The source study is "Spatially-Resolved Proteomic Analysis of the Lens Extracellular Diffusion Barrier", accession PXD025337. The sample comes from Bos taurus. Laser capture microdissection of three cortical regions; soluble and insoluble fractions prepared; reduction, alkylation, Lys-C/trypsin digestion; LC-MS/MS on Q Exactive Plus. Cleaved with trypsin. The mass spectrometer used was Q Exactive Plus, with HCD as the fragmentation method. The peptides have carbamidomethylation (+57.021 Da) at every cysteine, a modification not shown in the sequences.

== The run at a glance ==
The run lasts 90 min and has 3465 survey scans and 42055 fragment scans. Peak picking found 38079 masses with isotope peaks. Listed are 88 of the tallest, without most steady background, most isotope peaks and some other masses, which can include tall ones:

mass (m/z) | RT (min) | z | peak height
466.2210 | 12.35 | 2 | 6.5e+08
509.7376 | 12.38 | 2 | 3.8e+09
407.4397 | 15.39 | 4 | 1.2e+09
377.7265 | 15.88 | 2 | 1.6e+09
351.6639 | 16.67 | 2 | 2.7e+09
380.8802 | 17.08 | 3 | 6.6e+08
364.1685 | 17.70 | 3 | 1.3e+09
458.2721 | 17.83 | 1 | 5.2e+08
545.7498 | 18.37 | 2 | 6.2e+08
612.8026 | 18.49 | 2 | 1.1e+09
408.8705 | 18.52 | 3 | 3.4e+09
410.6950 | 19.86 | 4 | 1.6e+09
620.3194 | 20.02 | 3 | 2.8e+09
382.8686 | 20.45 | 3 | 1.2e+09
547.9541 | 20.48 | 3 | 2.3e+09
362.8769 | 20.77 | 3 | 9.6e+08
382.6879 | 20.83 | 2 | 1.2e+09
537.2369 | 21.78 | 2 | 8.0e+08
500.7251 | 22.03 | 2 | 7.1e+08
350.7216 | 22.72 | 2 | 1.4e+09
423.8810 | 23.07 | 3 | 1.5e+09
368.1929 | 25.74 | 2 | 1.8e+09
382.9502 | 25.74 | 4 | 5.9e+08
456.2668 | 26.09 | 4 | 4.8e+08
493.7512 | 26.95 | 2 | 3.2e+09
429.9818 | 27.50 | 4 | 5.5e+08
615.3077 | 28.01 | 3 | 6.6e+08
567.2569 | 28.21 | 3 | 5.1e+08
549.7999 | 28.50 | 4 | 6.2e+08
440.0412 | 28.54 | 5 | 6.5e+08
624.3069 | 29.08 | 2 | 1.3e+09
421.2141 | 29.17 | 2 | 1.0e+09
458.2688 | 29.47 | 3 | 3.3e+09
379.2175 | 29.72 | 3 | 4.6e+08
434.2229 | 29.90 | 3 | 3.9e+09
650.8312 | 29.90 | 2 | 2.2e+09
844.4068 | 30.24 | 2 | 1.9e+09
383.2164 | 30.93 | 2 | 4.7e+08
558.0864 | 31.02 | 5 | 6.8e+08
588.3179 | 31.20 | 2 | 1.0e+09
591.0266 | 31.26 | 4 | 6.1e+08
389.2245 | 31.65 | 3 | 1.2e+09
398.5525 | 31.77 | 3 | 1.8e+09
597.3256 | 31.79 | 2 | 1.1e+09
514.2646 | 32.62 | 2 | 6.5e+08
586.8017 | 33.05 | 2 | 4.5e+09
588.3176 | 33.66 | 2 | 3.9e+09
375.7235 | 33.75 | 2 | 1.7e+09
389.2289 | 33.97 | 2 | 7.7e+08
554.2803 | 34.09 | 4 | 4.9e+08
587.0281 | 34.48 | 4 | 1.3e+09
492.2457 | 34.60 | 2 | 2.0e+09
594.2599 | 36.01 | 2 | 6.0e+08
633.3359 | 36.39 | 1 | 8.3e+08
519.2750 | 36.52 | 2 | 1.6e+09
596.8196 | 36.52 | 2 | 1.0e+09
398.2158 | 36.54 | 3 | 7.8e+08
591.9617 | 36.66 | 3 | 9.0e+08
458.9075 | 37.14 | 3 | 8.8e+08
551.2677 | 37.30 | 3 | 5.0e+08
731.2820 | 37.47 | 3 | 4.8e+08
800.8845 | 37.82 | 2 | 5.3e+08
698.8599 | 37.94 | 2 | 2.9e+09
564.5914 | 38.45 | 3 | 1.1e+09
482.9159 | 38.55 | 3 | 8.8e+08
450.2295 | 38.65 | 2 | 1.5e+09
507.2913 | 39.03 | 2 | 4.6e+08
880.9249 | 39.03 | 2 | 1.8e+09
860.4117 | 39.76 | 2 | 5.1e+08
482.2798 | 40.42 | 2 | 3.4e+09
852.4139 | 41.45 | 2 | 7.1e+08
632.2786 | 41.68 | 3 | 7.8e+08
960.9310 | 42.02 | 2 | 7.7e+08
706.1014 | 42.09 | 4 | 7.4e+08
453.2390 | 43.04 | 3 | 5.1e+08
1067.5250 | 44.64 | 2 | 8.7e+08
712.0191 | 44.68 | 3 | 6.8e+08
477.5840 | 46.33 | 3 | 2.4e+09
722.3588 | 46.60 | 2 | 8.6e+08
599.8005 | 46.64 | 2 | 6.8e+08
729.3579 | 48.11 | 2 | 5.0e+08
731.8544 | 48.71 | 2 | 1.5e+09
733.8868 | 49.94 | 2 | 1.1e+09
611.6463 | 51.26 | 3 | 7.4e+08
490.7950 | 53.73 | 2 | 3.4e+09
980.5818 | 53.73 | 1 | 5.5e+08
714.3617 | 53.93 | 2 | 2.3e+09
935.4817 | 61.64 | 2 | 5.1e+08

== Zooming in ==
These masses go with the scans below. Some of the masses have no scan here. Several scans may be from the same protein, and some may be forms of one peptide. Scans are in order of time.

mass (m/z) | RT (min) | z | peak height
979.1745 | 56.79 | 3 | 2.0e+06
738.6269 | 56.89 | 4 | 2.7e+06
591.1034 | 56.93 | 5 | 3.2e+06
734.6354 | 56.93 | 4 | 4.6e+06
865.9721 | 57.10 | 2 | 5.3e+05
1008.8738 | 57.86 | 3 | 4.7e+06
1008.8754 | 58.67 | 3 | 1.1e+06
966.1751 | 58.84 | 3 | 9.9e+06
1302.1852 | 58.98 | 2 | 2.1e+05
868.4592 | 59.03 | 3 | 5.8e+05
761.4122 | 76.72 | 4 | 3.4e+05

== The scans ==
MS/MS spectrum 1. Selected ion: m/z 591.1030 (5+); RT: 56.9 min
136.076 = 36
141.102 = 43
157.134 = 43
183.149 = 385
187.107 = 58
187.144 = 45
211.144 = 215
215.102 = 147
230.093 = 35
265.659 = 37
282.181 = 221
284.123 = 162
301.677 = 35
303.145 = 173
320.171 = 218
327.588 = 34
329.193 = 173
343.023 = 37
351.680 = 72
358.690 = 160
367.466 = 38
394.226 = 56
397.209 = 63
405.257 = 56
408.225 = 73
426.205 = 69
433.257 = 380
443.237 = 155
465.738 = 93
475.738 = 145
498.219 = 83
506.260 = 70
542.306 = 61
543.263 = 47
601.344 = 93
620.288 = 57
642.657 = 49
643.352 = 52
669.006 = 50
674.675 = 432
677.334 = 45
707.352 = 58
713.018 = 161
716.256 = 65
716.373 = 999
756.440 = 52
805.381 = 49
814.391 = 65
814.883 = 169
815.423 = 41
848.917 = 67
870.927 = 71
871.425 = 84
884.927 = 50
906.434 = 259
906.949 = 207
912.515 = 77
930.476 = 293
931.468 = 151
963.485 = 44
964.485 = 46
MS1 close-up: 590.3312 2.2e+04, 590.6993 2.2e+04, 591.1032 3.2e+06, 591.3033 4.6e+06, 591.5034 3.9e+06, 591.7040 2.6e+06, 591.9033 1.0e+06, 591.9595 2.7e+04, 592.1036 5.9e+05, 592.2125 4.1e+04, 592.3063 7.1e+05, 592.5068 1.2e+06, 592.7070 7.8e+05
Fragment ions:
m/z 329.193: y3 +GPR
m/z 443.237: y4 +N
m/z 542.306: y5 +V
m/z 643.352: y6 +T
m/z 756.440: y7 +L
m/z 912.515: y9 +GV
m/z 620.288: y12^2 +SSD[Cation:Ca]
m/z 814.391: y16^2
m/z 870.927: y17^2 +I
m/z 906.434: y18^2 +A
m/z 320.171: b2 +YR
m/z 433.257: b3 +I
m/z 265.659: b4^2 +P
m/z 601.344: b5 +A
m/z 716.373: b6 +D
m/z 358.690: b6^2
m/z 408.225: b7^2 +V
m/z 930.476: b8 +D
m/z 465.738: b8^2
m/z 426.205: y4-NH3
m/z 805.381: y16-H2O^2
m/z 303.145: b2-NH3
m/z 405.257: a3
m/z 183.149: int. IP-CO
m/z 187.107: int. DV-CO
m/z 211.144: int. IP
m/z 215.102: int. DV
m/z 282.181: int. IPA
m/z 284.123: int. PAD
m/z 397.209: int. IPAD
m/z 498.219: int. PADVD
m/z 136.076: Imm-Y
m/z 871.425: y17^2 13C
Best match: YRIPADVDPLAITSSLSSDGVLTVNGPR plus a calcium ion in place of two protons (+37.947 Da), site not determined
Confidence: probable, 90%
Other possibilities: nothing close
Protein: Alpha-crystallin B chain (CRYAB, P02510)

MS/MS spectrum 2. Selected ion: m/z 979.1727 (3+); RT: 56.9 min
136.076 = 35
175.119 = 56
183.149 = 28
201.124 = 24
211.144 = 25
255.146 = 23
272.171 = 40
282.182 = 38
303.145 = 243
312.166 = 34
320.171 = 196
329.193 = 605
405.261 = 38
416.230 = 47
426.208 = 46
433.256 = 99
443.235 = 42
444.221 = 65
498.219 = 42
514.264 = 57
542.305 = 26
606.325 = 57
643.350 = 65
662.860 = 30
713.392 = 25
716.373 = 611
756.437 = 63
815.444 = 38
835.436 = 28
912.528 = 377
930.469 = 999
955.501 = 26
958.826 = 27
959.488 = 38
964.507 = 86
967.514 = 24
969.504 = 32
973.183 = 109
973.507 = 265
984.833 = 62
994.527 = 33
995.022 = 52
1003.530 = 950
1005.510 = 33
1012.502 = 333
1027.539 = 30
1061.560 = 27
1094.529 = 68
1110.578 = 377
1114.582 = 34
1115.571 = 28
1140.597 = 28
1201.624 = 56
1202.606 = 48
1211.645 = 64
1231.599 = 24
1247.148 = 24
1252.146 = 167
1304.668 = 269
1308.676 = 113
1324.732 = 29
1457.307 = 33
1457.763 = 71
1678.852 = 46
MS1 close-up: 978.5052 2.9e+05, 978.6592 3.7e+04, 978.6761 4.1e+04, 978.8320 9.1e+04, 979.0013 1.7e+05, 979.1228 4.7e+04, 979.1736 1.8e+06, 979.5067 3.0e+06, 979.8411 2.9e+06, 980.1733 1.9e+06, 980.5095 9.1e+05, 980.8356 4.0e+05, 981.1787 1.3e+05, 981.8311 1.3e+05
Fragment ions: no ion series assigned
Best match: no reliable match

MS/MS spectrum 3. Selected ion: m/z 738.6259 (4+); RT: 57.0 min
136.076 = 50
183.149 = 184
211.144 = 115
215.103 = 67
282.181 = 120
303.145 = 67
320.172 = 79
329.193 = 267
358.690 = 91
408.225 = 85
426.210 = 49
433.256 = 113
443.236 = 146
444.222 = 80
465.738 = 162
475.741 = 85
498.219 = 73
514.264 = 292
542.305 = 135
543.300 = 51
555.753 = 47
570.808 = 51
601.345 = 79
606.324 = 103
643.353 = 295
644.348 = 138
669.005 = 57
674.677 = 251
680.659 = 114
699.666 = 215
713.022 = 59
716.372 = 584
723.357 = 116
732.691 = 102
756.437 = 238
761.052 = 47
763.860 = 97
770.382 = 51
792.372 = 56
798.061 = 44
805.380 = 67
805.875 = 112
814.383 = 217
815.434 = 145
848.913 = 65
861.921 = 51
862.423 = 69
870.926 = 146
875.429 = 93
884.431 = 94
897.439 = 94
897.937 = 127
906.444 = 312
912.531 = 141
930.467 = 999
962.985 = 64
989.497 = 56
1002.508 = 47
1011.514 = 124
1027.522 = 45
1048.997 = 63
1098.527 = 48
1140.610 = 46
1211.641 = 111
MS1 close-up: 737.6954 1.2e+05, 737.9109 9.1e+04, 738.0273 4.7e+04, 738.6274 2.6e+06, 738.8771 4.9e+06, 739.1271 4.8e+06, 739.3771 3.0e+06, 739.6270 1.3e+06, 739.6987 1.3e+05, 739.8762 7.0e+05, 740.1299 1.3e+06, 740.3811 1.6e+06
Same neutral mass as scan 1, in a different charge state and at about the same time. Recurring here: that scan's y4, y5, y6, y7, y9, y16^2, y17^2 and y18^2.
Fragment ions:
m/z 329.193: y3 +GPR
m/z 443.236: y4 +N
m/z 542.305: y5 +V
m/z 643.353: y6 +T
m/z 756.437: y7 +L
m/z 912.531: y9 +GV
m/z 763.860: y15^2
m/z 814.383: y16^2 +T
m/z 870.926: y17^2 +I
m/z 906.444: y18^2 +A
m/z 962.985: y19^2 +L
m/z 1011.514: y20^2 +P
m/z 320.172: b2 +YR
m/z 433.256: b3 +I
m/z 601.345: b5 +PA
m/z 716.372: b6 +D
m/z 358.690: b6^2
m/z 815.434: b7 +V
m/z 408.225: b7^2
m/z 930.467: b8 +D
m/z 465.738: b8^2
m/z 1027.522: b9 +P
m/z 514.264: b9^2
m/z 1140.610: b10 +L
m/z 570.808: b10^2
m/z 1211.641: b11 +A
m/z 606.324: b11^2
m/z 1048.997: b20^2
m/z 1098.527: b21^2 +V
m/z 426.210: y4-NH3
m/z 805.380: y16-H2O^2
m/z 805.875: y16-NH3^2
m/z 861.921: y17-H2O^2
m/z 897.439: y18-H2O^2
m/z 897.937: y18-NH3^2
m/z 1002.508: y20-H2O^2
m/z 303.145: b2-NH3
m/z 183.149: int. IP-CO
m/z 211.144: int. IP
m/z 215.103: int. DV
m/z 282.181: int. IPA
m/z 498.219: int. PADVD
m/z 136.076: Imm-Y
m/z 862.423: y17-H2O^2 13C
Best match: YRIPADVDPLAITSSLSSDGVLTVNGPR plus a calcium ion in place of two protons (+37.947 Da), site not determined
Confidence: probable, 90%
Other possibilities: nothing close
Protein: Alpha-crystallin B chain (CRYAB, P02510)

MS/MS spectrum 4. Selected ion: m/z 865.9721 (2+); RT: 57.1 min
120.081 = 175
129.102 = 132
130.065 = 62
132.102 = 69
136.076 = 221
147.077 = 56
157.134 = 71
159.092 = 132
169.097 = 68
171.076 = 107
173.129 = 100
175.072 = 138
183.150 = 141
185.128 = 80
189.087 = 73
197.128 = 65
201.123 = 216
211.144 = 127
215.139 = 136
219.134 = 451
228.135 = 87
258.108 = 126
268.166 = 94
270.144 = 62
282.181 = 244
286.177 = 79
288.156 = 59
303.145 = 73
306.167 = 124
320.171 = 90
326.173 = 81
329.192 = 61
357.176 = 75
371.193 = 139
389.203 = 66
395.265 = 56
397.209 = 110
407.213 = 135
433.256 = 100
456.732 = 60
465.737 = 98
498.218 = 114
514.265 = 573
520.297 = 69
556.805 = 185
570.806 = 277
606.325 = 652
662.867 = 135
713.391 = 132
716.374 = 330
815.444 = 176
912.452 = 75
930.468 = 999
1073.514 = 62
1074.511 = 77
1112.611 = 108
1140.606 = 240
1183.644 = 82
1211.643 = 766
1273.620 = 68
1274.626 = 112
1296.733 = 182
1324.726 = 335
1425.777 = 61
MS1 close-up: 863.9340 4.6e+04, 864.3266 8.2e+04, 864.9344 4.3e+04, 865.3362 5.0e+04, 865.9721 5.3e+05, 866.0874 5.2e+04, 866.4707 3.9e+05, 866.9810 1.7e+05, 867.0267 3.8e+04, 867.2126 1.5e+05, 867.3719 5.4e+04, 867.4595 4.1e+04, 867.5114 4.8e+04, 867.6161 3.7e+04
Against scan 3, this peptide measures about 1220.54 Da lighter. Recurring here: that scan's b7, b8, b8^2, b9^2, b10, b10^2, b11 and b11^2.
Fragment ions:
m/z 132.102: y1 +L
m/z 219.134: y2 +S
m/z 306.167: y3 +S
m/z 407.213: y4 +T
m/z 520.297: y5 +I
m/z 320.171: b2 +YR
m/z 433.256: b3 +I
m/z 716.374: b6 +PAD
m/z 815.444: b7 +V
m/z 930.468: b8 +D
m/z 465.737: b8^2
m/z 514.265: b9^2 +P
m/z 1140.606: b10 +L
m/z 570.806: b10^2
m/z 1211.643: b11 +A
m/z 606.325: b11^2
m/z 1324.726: b12 +I
m/z 662.867: b12^2
m/z 1425.777: b13 +T
m/z 713.391: b13^2
m/z 201.123: y2-H2O
m/z 288.156: y3-H2O
m/z 389.203: y4-H2O
m/z 303.145: b2-NH3
m/z 912.452: b8-H2O
m/z 456.732: b8-H2O^2
m/z 1112.611: a10
m/z 1183.644: a11
m/z 1296.733: a12
m/z 147.077: int. SS-CO
m/z 157.134: int. LA-CO
m/z 169.097: int. PA
m/z 171.076: int. TS-H2O
m/z 175.072: int. SS
m/z 183.150: int. IP-CO
m/z 185.128: int. LA
m/z 189.087: int. TS
m/z 197.128: int. IT-H2O
m/z 211.144: int. IP
m/z 215.139: int. IT
m/z 268.166: int. AIT-H2O
m/z 282.181: int. IPA
m/z 286.177: int. AIT
m/z 326.173: int. DPL
m/z 395.265: int. PLAI
m/z 397.209: int. IPAD
m/z 498.218: int. PADVD
m/z 136.076: Imm-Y
Best match: YRIPADVDPLAITSSL
Confidence: confident, 99%
Other possibilities: nothing close
Protein: Alpha-crystallin B chain (CRYAB, P02510)

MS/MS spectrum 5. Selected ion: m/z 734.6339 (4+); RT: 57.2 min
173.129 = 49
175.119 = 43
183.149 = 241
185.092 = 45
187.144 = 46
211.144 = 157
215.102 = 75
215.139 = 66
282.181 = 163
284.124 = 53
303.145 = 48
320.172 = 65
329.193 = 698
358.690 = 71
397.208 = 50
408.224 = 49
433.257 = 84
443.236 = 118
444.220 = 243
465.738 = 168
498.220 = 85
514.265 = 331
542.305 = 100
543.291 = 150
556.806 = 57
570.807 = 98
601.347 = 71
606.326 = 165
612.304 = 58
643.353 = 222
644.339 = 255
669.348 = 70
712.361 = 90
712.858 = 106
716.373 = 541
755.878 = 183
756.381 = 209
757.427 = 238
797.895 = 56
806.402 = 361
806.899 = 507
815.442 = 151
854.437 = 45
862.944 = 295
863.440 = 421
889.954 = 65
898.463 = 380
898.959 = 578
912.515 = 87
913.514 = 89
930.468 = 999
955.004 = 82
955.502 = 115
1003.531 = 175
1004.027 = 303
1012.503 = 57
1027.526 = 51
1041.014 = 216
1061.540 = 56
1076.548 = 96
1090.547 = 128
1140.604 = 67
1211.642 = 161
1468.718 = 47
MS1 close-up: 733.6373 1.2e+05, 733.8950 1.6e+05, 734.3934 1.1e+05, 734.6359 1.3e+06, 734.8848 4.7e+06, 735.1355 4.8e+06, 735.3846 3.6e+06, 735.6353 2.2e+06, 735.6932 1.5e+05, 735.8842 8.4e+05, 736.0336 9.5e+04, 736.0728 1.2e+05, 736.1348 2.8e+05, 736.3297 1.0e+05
Relative to scan 3, the neutral mass is about 15.97 Da lighter. Shared peaks include scan 3's b10, b10^2, b11, b11^2, y3, y4, y5 and y6. Shifted by that mass, divided by the ion's charge: that scan's b20^2 to 1041.014, b21^2 to 1090.547, y15^2 to 755.878, y16^2 to 806.402, y17^2 to 862.944.
Fragment ions:
m/z 175.119: y1 +R
m/z 329.193: y3 +GP
m/z 443.236: y4 +N
m/z 542.305: y5 +V
m/z 643.353: y6 +T
m/z 612.304: y12^2
m/z 712.361: y14^2 +SL
m/z 755.878: y15^2 +S
m/z 806.402: y16^2 +T
m/z 862.944: y17^2 +I
m/z 898.463: y18^2 +A
m/z 955.004: y19^2 +L
m/z 1003.531: y20^2 +P
m/z 320.172: b2 +YR
m/z 433.257: b3 +I
m/z 601.347: b5 +PA
m/z 716.373: b6 +D
m/z 358.690: b6^2
m/z 815.442: b7 +V
m/z 408.224: b7^2
m/z 930.468: b8 +D
m/z 465.738: b8^2
m/z 1027.526: b9 +P
m/z 514.265: b9^2
m/z 1140.604: b10 +L
m/z 570.807: b10^2
m/z 1211.642: b11 +A
m/z 606.326: b11^2
m/z 1012.503: b19^2
m/z 1041.014: b20^2 +G
m/z 1090.547: b21^2 +V
m/z 797.895: y16-NH3^2
m/z 854.437: y17-NH3^2
m/z 889.954: y18-NH3^2
m/z 303.145: b2-NH3
m/z 183.149: int. IP-CO
m/z 187.144: int. IT-CO
m/z 211.144: int. IP
m/z 215.102: int. DV
m/z 215.139: int. IT
m/z 282.181: int. IPA
m/z 284.124: int. PAD
m/z 397.208: int. IPAD
m/z 498.220: int. PADVD
m/z 712.858: y14^2 13C
m/z 756.381: y15^2 13C
m/z 806.899: y16^2 13C
m/z 863.440: y17^2 13C
m/z 898.959: y18^2 13C
m/z 955.502: y19^2 13C
m/z 1004.027: y20^2 13C
Best match: YRIPADVDPLAITSSLSSDGVLTVNGPR with a sodium ion in place of a proton (+21.982 Da) (unlocalised)
Confidence: probable, 90%
Other possibilities: nothing close
Protein: Alpha-crystallin B chain (CRYAB, P02510)

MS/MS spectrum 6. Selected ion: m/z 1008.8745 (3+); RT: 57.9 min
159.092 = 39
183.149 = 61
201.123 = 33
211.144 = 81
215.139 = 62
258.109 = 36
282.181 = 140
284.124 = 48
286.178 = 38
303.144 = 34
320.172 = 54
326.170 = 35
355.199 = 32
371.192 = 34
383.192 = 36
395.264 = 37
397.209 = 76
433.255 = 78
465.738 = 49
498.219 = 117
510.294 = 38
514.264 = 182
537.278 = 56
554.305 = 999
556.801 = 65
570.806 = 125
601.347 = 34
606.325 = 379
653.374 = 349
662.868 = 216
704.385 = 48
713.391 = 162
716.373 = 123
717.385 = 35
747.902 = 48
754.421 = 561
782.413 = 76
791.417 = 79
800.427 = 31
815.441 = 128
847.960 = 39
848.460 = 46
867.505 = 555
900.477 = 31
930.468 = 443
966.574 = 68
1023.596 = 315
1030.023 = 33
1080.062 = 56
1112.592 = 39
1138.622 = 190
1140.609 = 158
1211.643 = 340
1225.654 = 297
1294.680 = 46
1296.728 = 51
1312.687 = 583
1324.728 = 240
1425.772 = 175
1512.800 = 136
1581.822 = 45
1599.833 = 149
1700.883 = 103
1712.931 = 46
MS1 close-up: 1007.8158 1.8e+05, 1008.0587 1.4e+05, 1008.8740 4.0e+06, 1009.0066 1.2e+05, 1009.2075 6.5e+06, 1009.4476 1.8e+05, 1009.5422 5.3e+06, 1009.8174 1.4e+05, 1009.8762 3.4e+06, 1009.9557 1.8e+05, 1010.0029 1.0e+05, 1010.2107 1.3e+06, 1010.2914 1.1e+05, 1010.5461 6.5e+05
Against scan 4, this peptide measures about 1293.67 Da heavier. Recurring here: scan 4's b10, b10^2, b11, b11^2, b12, b12^2, b13 and b13^2. Moved by the same mass: scan 4's y4 to 1700.883 (y17 here).
Fragment ions:
m/z 554.305: y5
m/z 653.374: y6 +V
m/z 754.421: y7 +T
m/z 867.505: y8 +L
m/z 966.574: y9 +V
m/z 1023.596: y10 +G
m/z 1138.622: y11 +D
m/z 1225.654: y12 +S
m/z 1312.687: y13 +S
m/z 1700.883: y17
m/z 320.172: b2 +YR
m/z 433.255: b3 +I
m/z 601.347: b5 +PA
m/z 716.373: b6 +D
m/z 815.441: b7 +V
m/z 930.468: b8 +D
m/z 465.738: b8^2
m/z 514.264: b9^2 +P
m/z 1140.609: b10 +L
m/z 570.806: b10^2
m/z 1211.643: b11 +A
m/z 606.325: b11^2
m/z 1324.728: b12 +I
m/z 662.868: b12^2
m/z 1425.772: b13 +T
m/z 713.391: b13^2
m/z 1512.800: b14 +S
m/z 1599.833: b15 +S
m/z 800.427: b15^2
m/z 1712.931: b16 +L
m/z 900.477: b17^2 +S
m/z 1030.023: b20^2 +SDG
m/z 537.278: y5-NH3
m/z 1294.680: y13-H2O
m/z 303.144: b2-NH3
m/z 704.385: b13-H2O^2
m/z 747.902: b14-H2O^2
m/z 1581.822: b15-H2O
m/z 791.417: b15-H2O^2
m/z 847.960: b16-H2O^2
m/z 848.460: b16-NH3^2
m/z 1296.728: a12
m/z 183.149: int. IP-CO
m/z 201.123: int. SL
m/z 211.144: int. IP
m/z 215.139: int. IT
m/z 282.181: int. IPA
m/z 284.124: int. PAD
m/z 286.178: int. AIT
m/z 326.170: int. DPL
m/z 383.192: int. PADV
m/z 395.264: int. PLAI
m/z 397.209: int. IPAD
m/z 498.219: int. PADVD
Best match: YRIPADVDPLAITSSLSSDGVLTVN[Ammonia-loss]GPRK
Confidence: likely, 65%
Other possibilities: nothing close
Protein: Alpha-crystallin B chain (CRYAB, P02510), if the peptide is right

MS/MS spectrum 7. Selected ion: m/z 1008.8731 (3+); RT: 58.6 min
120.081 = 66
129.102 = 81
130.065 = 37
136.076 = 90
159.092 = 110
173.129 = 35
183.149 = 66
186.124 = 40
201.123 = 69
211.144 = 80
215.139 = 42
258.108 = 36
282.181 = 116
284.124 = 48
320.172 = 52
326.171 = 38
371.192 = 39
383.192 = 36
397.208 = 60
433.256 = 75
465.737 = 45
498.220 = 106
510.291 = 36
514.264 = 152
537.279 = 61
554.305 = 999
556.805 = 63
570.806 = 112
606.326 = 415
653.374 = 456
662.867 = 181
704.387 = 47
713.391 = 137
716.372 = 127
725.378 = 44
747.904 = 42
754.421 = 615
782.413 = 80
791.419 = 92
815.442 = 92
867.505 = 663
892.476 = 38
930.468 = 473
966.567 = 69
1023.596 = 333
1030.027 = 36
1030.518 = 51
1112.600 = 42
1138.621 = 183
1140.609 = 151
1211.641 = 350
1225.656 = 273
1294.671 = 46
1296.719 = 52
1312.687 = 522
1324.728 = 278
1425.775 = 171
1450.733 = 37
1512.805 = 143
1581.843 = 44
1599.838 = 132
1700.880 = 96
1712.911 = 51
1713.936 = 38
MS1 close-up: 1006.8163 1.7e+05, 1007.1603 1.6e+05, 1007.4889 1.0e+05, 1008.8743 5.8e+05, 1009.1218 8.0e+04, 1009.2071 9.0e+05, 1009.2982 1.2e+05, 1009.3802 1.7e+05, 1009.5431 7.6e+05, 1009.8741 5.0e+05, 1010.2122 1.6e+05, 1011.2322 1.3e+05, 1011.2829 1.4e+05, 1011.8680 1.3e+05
Against scan 4, this peptide measures about 1293.67 Da heavier. The peaks in common include scan 4's b10, b10^2, b11, b11^2, b12, b12^2, b13 and b13^2. Moved by the same mass: that scan's y4 to 1700.880 (y17 here).
Fragment ions:
m/z 554.305: y5
m/z 653.374: y6 +V
m/z 754.421: y7 +T
m/z 867.505: y8 +L
m/z 966.567: y9 +V
m/z 1023.596: y10 +G
m/z 1138.621: y11 +D
m/z 1225.656: y12 +S
m/z 1312.687: y13 +S
m/z 1700.880: y17
m/z 320.172: b2 +YR
m/z 433.256: b3 +I
m/z 716.372: b6 +PAD
m/z 815.442: b7 +V
m/z 930.468: b8 +D
m/z 465.737: b8^2
m/z 514.264: b9^2 +P
m/z 1140.609: b10 +L
m/z 570.806: b10^2
m/z 1211.641: b11 +A
m/z 606.326: b11^2
m/z 1324.728: b12 +I
m/z 662.867: b12^2
m/z 1425.775: b13 +T
m/z 713.391: b13^2
m/z 1512.805: b14 +S
m/z 1599.838: b15 +S
m/z 1712.911: b16 +L
m/z 1030.027: b20^2
m/z 129.102: y1-H2O
m/z 537.279: y5-NH3
m/z 1294.671: y13-H2O
m/z 704.387: b13-H2O^2
m/z 747.904: b14-H2O^2
m/z 791.419: b15-H2O^2
m/z 173.129: int. SL-CO
m/z 183.149: int. IP-CO
m/z 201.123: int. SL
m/z 211.144: int. IP
m/z 215.139: int. IT
m/z 282.181: int. IPA
m/z 284.124: int. PAD
m/z 326.171: int. DPL
m/z 383.192: int. PADV
m/z 397.208: int. IPAD
m/z 498.220: int. PADVD
m/z 136.076: Imm-Y
Best match: YRIPADVDPLAITSSLSSDGVLTVN[Ammonia-loss]GPRK
Confidence: likely, 65%
Other possibilities: nothing close
Protein: Alpha-crystallin B chain (CRYAB, P02510), if the peptide is right

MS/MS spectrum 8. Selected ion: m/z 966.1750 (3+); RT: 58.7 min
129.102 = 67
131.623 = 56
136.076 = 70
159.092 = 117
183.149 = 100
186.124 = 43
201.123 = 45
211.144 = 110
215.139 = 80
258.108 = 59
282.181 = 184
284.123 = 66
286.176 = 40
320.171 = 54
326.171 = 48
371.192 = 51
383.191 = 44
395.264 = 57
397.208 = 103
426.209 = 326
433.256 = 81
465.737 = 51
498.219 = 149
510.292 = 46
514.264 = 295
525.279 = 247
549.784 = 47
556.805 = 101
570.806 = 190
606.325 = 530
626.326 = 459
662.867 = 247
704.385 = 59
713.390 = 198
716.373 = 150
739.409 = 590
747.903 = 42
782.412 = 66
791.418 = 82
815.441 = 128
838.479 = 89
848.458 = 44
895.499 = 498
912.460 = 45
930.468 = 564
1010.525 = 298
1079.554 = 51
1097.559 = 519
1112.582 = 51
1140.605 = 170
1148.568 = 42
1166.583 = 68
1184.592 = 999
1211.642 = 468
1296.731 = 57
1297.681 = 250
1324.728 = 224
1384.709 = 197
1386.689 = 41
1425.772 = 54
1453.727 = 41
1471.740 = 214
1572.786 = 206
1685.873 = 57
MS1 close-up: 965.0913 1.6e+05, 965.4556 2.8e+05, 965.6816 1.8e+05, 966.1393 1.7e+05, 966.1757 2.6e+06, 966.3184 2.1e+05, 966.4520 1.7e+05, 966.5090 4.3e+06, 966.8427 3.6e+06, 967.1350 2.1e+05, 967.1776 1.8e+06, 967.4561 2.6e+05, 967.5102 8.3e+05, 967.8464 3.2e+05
Compared with scan 5, this peptide measures about 39.00 Da lighter. Shared peaks include scan 5's b7, b8, b8^2, b9^2, b10, b10^2, b11 and b11^2.
Fragment ions:
m/z 426.209: y4
m/z 525.279: y5 +V
m/z 626.326: y6 +T
m/z 739.409: y7 +L
m/z 838.479: y8 +V
m/z 895.499: y9 +G
m/z 1010.525: y10 +D
m/z 1097.559: y11 +S
m/z 1184.592: y12 +S
m/z 1297.681: y13 +L
m/z 1384.709: y14 +S
m/z 1471.740: y15 +S
m/z 1572.786: y16 +T
m/z 1685.873: y17 +I
m/z 320.171: b2 +YR
m/z 433.256: b3 +I
m/z 716.373: b6 +PAD
m/z 815.441: b7 +V
m/z 930.468: b8 +D
m/z 465.737: b8^2
m/z 514.264: b9^2 +P
m/z 1140.605: b10 +L
m/z 570.806: b10^2
m/z 1211.642: b11 +A
m/z 606.325: b11^2
m/z 1324.728: b12 +I
m/z 662.867: b12^2
m/z 1425.772: b13 +T
m/z 713.390: b13^2
m/z 1079.554: b21^2
m/z 1166.583: y12-H2O
m/z 1453.727: y15-H2O
m/z 912.460: b8-H2O
m/z 704.385: b13-H2O^2
m/z 747.903: b14-H2O^2
m/z 791.418: b15-H2O^2
m/z 848.458: b16-NH3^2
m/z 1296.731: a12
m/z 183.149: int. IP-CO
m/z 201.123: int. SL
m/z 211.144: int. IP
m/z 215.139: int. IT
m/z 282.181: int. IPA
m/z 284.123: int. PAD
m/z 286.176: int. AIT
m/z 326.171: int. DPL
m/z 383.191: int. PADV
m/z 395.264: int. PLAI
m/z 397.208: int. IPAD
m/z 498.219: int. PADVD
m/z 136.076: Imm-Y
Best match: YRIPADVDPLAITSSLSSDGVLTVN[Ammonia-loss]GPR
Confidence: likely, 70%
Other possibilities: nothing close
Protein: Alpha-crystallin B chain (CRYAB, P02510), if the peptide is right

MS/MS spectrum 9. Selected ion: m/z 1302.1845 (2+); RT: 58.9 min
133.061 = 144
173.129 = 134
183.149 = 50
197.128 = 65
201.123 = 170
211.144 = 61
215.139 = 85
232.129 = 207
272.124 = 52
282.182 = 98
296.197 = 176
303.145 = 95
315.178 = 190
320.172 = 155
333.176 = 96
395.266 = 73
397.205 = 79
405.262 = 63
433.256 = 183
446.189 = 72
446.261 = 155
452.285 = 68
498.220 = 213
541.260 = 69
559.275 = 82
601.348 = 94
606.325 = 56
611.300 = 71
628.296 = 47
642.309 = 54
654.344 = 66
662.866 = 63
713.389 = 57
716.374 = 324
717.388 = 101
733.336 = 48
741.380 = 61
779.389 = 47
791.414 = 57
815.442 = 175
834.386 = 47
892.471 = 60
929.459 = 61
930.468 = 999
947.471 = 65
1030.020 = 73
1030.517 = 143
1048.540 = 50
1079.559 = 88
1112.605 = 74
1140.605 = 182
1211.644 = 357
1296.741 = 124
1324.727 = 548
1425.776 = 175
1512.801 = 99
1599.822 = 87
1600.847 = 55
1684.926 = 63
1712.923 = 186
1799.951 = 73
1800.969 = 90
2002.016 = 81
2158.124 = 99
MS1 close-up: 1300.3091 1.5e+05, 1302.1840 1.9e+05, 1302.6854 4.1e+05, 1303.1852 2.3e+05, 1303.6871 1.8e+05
Compared with scan 4, the neutral mass is about 872.42 Da heavier. The peaks in common include scan 4's b7, b8, b10, b11, b12, b12^2, b13 and b13^2.
Fragment ions:
m/z 133.061: y1 +N
m/z 232.129: y2 +V
m/z 333.176: y3 +T
m/z 446.261: y4 +L
m/z 320.172: b2 +YR
m/z 433.256: b3 +I
m/z 601.348: b5 +PA
m/z 716.374: b6 +D
m/z 815.442: b7 +V
m/z 930.468: b8 +D
m/z 1140.605: b10 +PL
m/z 1211.644: b11 +A
m/z 1324.727: b12 +I
m/z 662.866: b12^2
m/z 1425.776: b13 +T
m/z 713.389: b13^2
m/z 1512.801: b14 +S
m/z 1712.923: b16 +SL
m/z 1799.951: b17 +S
m/z 2002.016: b19 +SD
m/z 1030.020: b20^2 +G
m/z 1079.559: b21^2 +V
m/z 303.145: b2-NH3
m/z 791.414: b15-H2O^2
m/z 405.262: a3
m/z 1112.605: a10
m/z 1684.926: a16
m/z 173.129: int. SL-CO
m/z 183.149: int. IP-CO
m/z 197.128: int. IT-H2O
m/z 201.123: int. SL
m/z 211.144: int. IP
m/z 215.139: int. IT
m/z 272.124: int. DGV
m/z 282.182: int. IPA
m/z 395.266: int. PLAI
m/z 397.205: int. IPAD
m/z 498.220: int. PADVD
m/z 1030.517: b20^2 13C
m/z 1800.969: b17 13C
Best match: YRIPADVDPLAITSSLSSDGVLTVN
Confidence: confident, 99%
Other possibilities: nothing close
Protein: Alpha-crystallin B chain (CRYAB, P02510)

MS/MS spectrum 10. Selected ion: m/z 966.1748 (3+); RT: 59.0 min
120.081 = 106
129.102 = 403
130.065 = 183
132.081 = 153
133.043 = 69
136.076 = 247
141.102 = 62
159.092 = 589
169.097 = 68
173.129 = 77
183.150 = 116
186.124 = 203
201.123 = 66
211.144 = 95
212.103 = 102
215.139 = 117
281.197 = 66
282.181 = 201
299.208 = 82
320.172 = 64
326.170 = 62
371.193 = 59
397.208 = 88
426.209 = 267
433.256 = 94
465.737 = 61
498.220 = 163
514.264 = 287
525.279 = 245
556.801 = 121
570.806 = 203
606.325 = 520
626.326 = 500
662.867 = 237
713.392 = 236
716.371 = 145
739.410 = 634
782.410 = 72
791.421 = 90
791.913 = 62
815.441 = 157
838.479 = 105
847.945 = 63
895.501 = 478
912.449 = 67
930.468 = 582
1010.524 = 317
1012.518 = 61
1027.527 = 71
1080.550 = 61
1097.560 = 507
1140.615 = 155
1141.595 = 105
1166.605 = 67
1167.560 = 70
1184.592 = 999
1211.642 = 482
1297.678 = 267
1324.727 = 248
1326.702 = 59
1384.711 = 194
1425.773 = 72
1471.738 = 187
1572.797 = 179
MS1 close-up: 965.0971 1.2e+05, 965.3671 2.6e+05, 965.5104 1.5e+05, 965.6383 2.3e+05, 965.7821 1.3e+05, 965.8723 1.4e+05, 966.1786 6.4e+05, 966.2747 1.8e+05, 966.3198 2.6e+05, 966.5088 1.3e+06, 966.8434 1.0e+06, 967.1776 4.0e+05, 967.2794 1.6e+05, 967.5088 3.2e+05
Relative to scan 5, the neutral mass is about 39.00 Da lighter. Recurring here: scan 5's b8, b8^2, b9, b9^2, b10, b10^2, b11 and b11^2.
Fragment ions:
m/z 426.209: y4
m/z 525.279: y5 +V
m/z 626.326: y6 +T
m/z 739.410: y7 +L
m/z 838.479: y8 +V
m/z 895.501: y9 +G
m/z 1010.524: y10 +D
m/z 1097.560: y11 +S
m/z 1184.592: y12 +S
m/z 1297.678: y13 +L
m/z 1384.711: y14 +S
m/z 1471.738: y15 +S
m/z 1572.797: y16 +T
m/z 320.172: b2 +YR
m/z 433.256: b3 +I
m/z 716.371: b6 +PAD
m/z 815.441: b7 +V
m/z 930.468: b8 +D
m/z 465.737: b8^2
m/z 1027.527: b9 +P
m/z 514.264: b9^2
m/z 1140.615: b10 +L
m/z 570.806: b10^2
m/z 1211.642: b11 +A
m/z 606.325: b11^2
m/z 1324.727: b12 +I
m/z 662.867: b12^2
m/z 1425.773: b13 +T
m/z 713.392: b13^2
m/z 1167.560: y12-NH3
m/z 912.449: b8-H2O
m/z 791.421: b15-H2O^2
m/z 791.913: b15-NH3^2
m/z 141.102: int. PA-CO
m/z 169.097: int. PA
m/z 173.129: int. SL-CO
m/z 183.150: int. IP-CO
m/z 201.123: int. SL
m/z 211.144: int. IP
m/z 215.139: int. IT
m/z 282.181: int. IPA
m/z 326.170: int. DPL
m/z 397.208: int. IPAD
m/z 498.220: int. PADVD
m/z 136.076: Imm-Y
Best match: YRIPADVDPLAITSSLSSDGVLTVN[Ammonia-loss]GPR
Confidence: likely, 70%
Other possibilities: nothing close
Protein: Alpha-crystallin B chain (CRYAB, P02510), if the peptide is right

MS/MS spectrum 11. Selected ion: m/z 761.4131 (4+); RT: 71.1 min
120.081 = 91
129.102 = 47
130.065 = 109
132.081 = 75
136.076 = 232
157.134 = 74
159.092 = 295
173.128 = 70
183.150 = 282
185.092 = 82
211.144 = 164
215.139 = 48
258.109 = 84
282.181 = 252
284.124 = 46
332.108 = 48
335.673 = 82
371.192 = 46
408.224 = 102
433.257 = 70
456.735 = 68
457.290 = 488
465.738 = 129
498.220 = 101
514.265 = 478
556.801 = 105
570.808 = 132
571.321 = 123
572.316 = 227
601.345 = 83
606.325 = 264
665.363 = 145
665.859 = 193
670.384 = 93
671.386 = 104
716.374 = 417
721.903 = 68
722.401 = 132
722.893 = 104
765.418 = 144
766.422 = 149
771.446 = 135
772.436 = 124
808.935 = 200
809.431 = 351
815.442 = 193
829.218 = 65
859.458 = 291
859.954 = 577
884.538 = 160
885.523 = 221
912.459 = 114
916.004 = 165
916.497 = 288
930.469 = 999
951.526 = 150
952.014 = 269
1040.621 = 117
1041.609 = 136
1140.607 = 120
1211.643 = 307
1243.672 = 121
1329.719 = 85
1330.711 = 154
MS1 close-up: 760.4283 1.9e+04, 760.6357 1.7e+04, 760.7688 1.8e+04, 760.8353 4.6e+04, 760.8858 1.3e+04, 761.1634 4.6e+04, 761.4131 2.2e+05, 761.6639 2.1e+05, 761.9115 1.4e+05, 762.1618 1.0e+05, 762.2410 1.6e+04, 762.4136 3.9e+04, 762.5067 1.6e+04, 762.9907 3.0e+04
Against scan 9, the neutral mass is about 439.27 Da heavier. Shared peaks include scan 9's b3, b5, b6, b7, b8, b10 and b11. Shifted by that mass: that scan's y1 to 572.316 (y5 here), y2 to 671.386 (y6 here), y3 to 772.436 (y7 here), y4 to 885.523 (y8 here).
Fragment ions:
m/z 457.290: y4
m/z 572.316: y5 +N[Deamidated]
m/z 671.386: y6 +V
m/z 772.436: y7 +T
m/z 885.523: y8 +L
m/z 1041.609: y10 +GV
m/z 1243.672: y12 +SD
m/z 1330.711: y13 +S
m/z 665.859: y13^2
m/z 722.401: y14^2 +L
m/z 809.431: y16^2 +SS
m/z 859.954: y17^2 +T
m/z 916.497: y18^2 +I
m/z 952.014: y19^2 +A
m/z 433.257: b3 +YRI
m/z 601.345: b5 +PA
m/z 716.374: b6 +D
m/z 815.442: b7 +V
m/z 408.224: b7^2
m/z 930.469: b8 +D
m/z 465.738: b8^2
m/z 514.265: b9^2 +P
m/z 1140.607: b10 +L
m/z 570.808: b10^2
m/z 1211.643: b11 +A
m/z 606.325: b11^2
m/z 129.102: y1-H2O
m/z 912.459: b8-H2O
m/z 456.735: b8-H2O^2
m/z 183.150: int. IP-CO
m/z 211.144: int. IP
m/z 215.139: int. IT
m/z 282.181: int. IPA
m/z 284.124: int. PAD
m/z 498.220: int. PADVD
m/z 136.076: Imm-Y
Best match: YRIPADVDPLAITSSLSSDGVLTVN[Deamidated]GPRK
Confidence: probable, 90%
Other possibilities: nothing close
Protein: Alpha-crystallin B chain (CRYAB, P02510)

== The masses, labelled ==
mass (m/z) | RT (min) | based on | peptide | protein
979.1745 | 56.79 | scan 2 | unknown | -
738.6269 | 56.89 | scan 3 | YRIPADVDPLAITSSLSSDGVLTVNGPR, carrying a calcium ion in place of two protons (+37.947 Da) at an undetermined site | CRYAB
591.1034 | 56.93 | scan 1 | YRIPADVDPLAITSSLSSDGVLTVNGPR with a calcium ion in place of two protons (+37.947 Da) (unlocalised) | CRYAB
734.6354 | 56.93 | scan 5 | YRIPADVDPLAITSSLSSDGVLTVNGPR plus a sodium ion in place of a proton (+21.982 Da), site not determined | CRYAB
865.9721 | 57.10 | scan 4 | YRIPADVDPLAITSSL | CRYAB
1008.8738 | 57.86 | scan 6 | YRIPADVDPLAITSSLSSDGVLTVN[Ammonia-loss]GPRK (uncertain) | CRYAB, if the peptide is right
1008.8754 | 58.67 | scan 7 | YRIPADVDPLAITSSLSSDGVLTVN[Ammonia-loss]GPRK (uncertain) | CRYAB, if the peptide is right
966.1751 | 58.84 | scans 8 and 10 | YRIPADVDPLAITSSLSSDGVLTVN[Ammonia-loss]GPR (uncertain) | CRYAB, if the peptide is right
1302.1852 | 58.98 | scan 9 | YRIPADVDPLAITSSLSSDGVLTVN | CRYAB
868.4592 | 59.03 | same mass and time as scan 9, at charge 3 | YRIPADVDPLAITSSLSSDGVLTVN | CRYAB
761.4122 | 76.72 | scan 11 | YRIPADVDPLAITSSLSSDGVLTVN[Deamidated]GPRK | CRYAB

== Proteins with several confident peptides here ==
- Scans 1, 3, 4, 5, 9 and 11: 4 peptides of Alpha-crystallin B chain (CRYAB, P02510). These scans cover residues 122-150 of its 175 residues. Scans 6, 7, 8 and 10 may belong here too.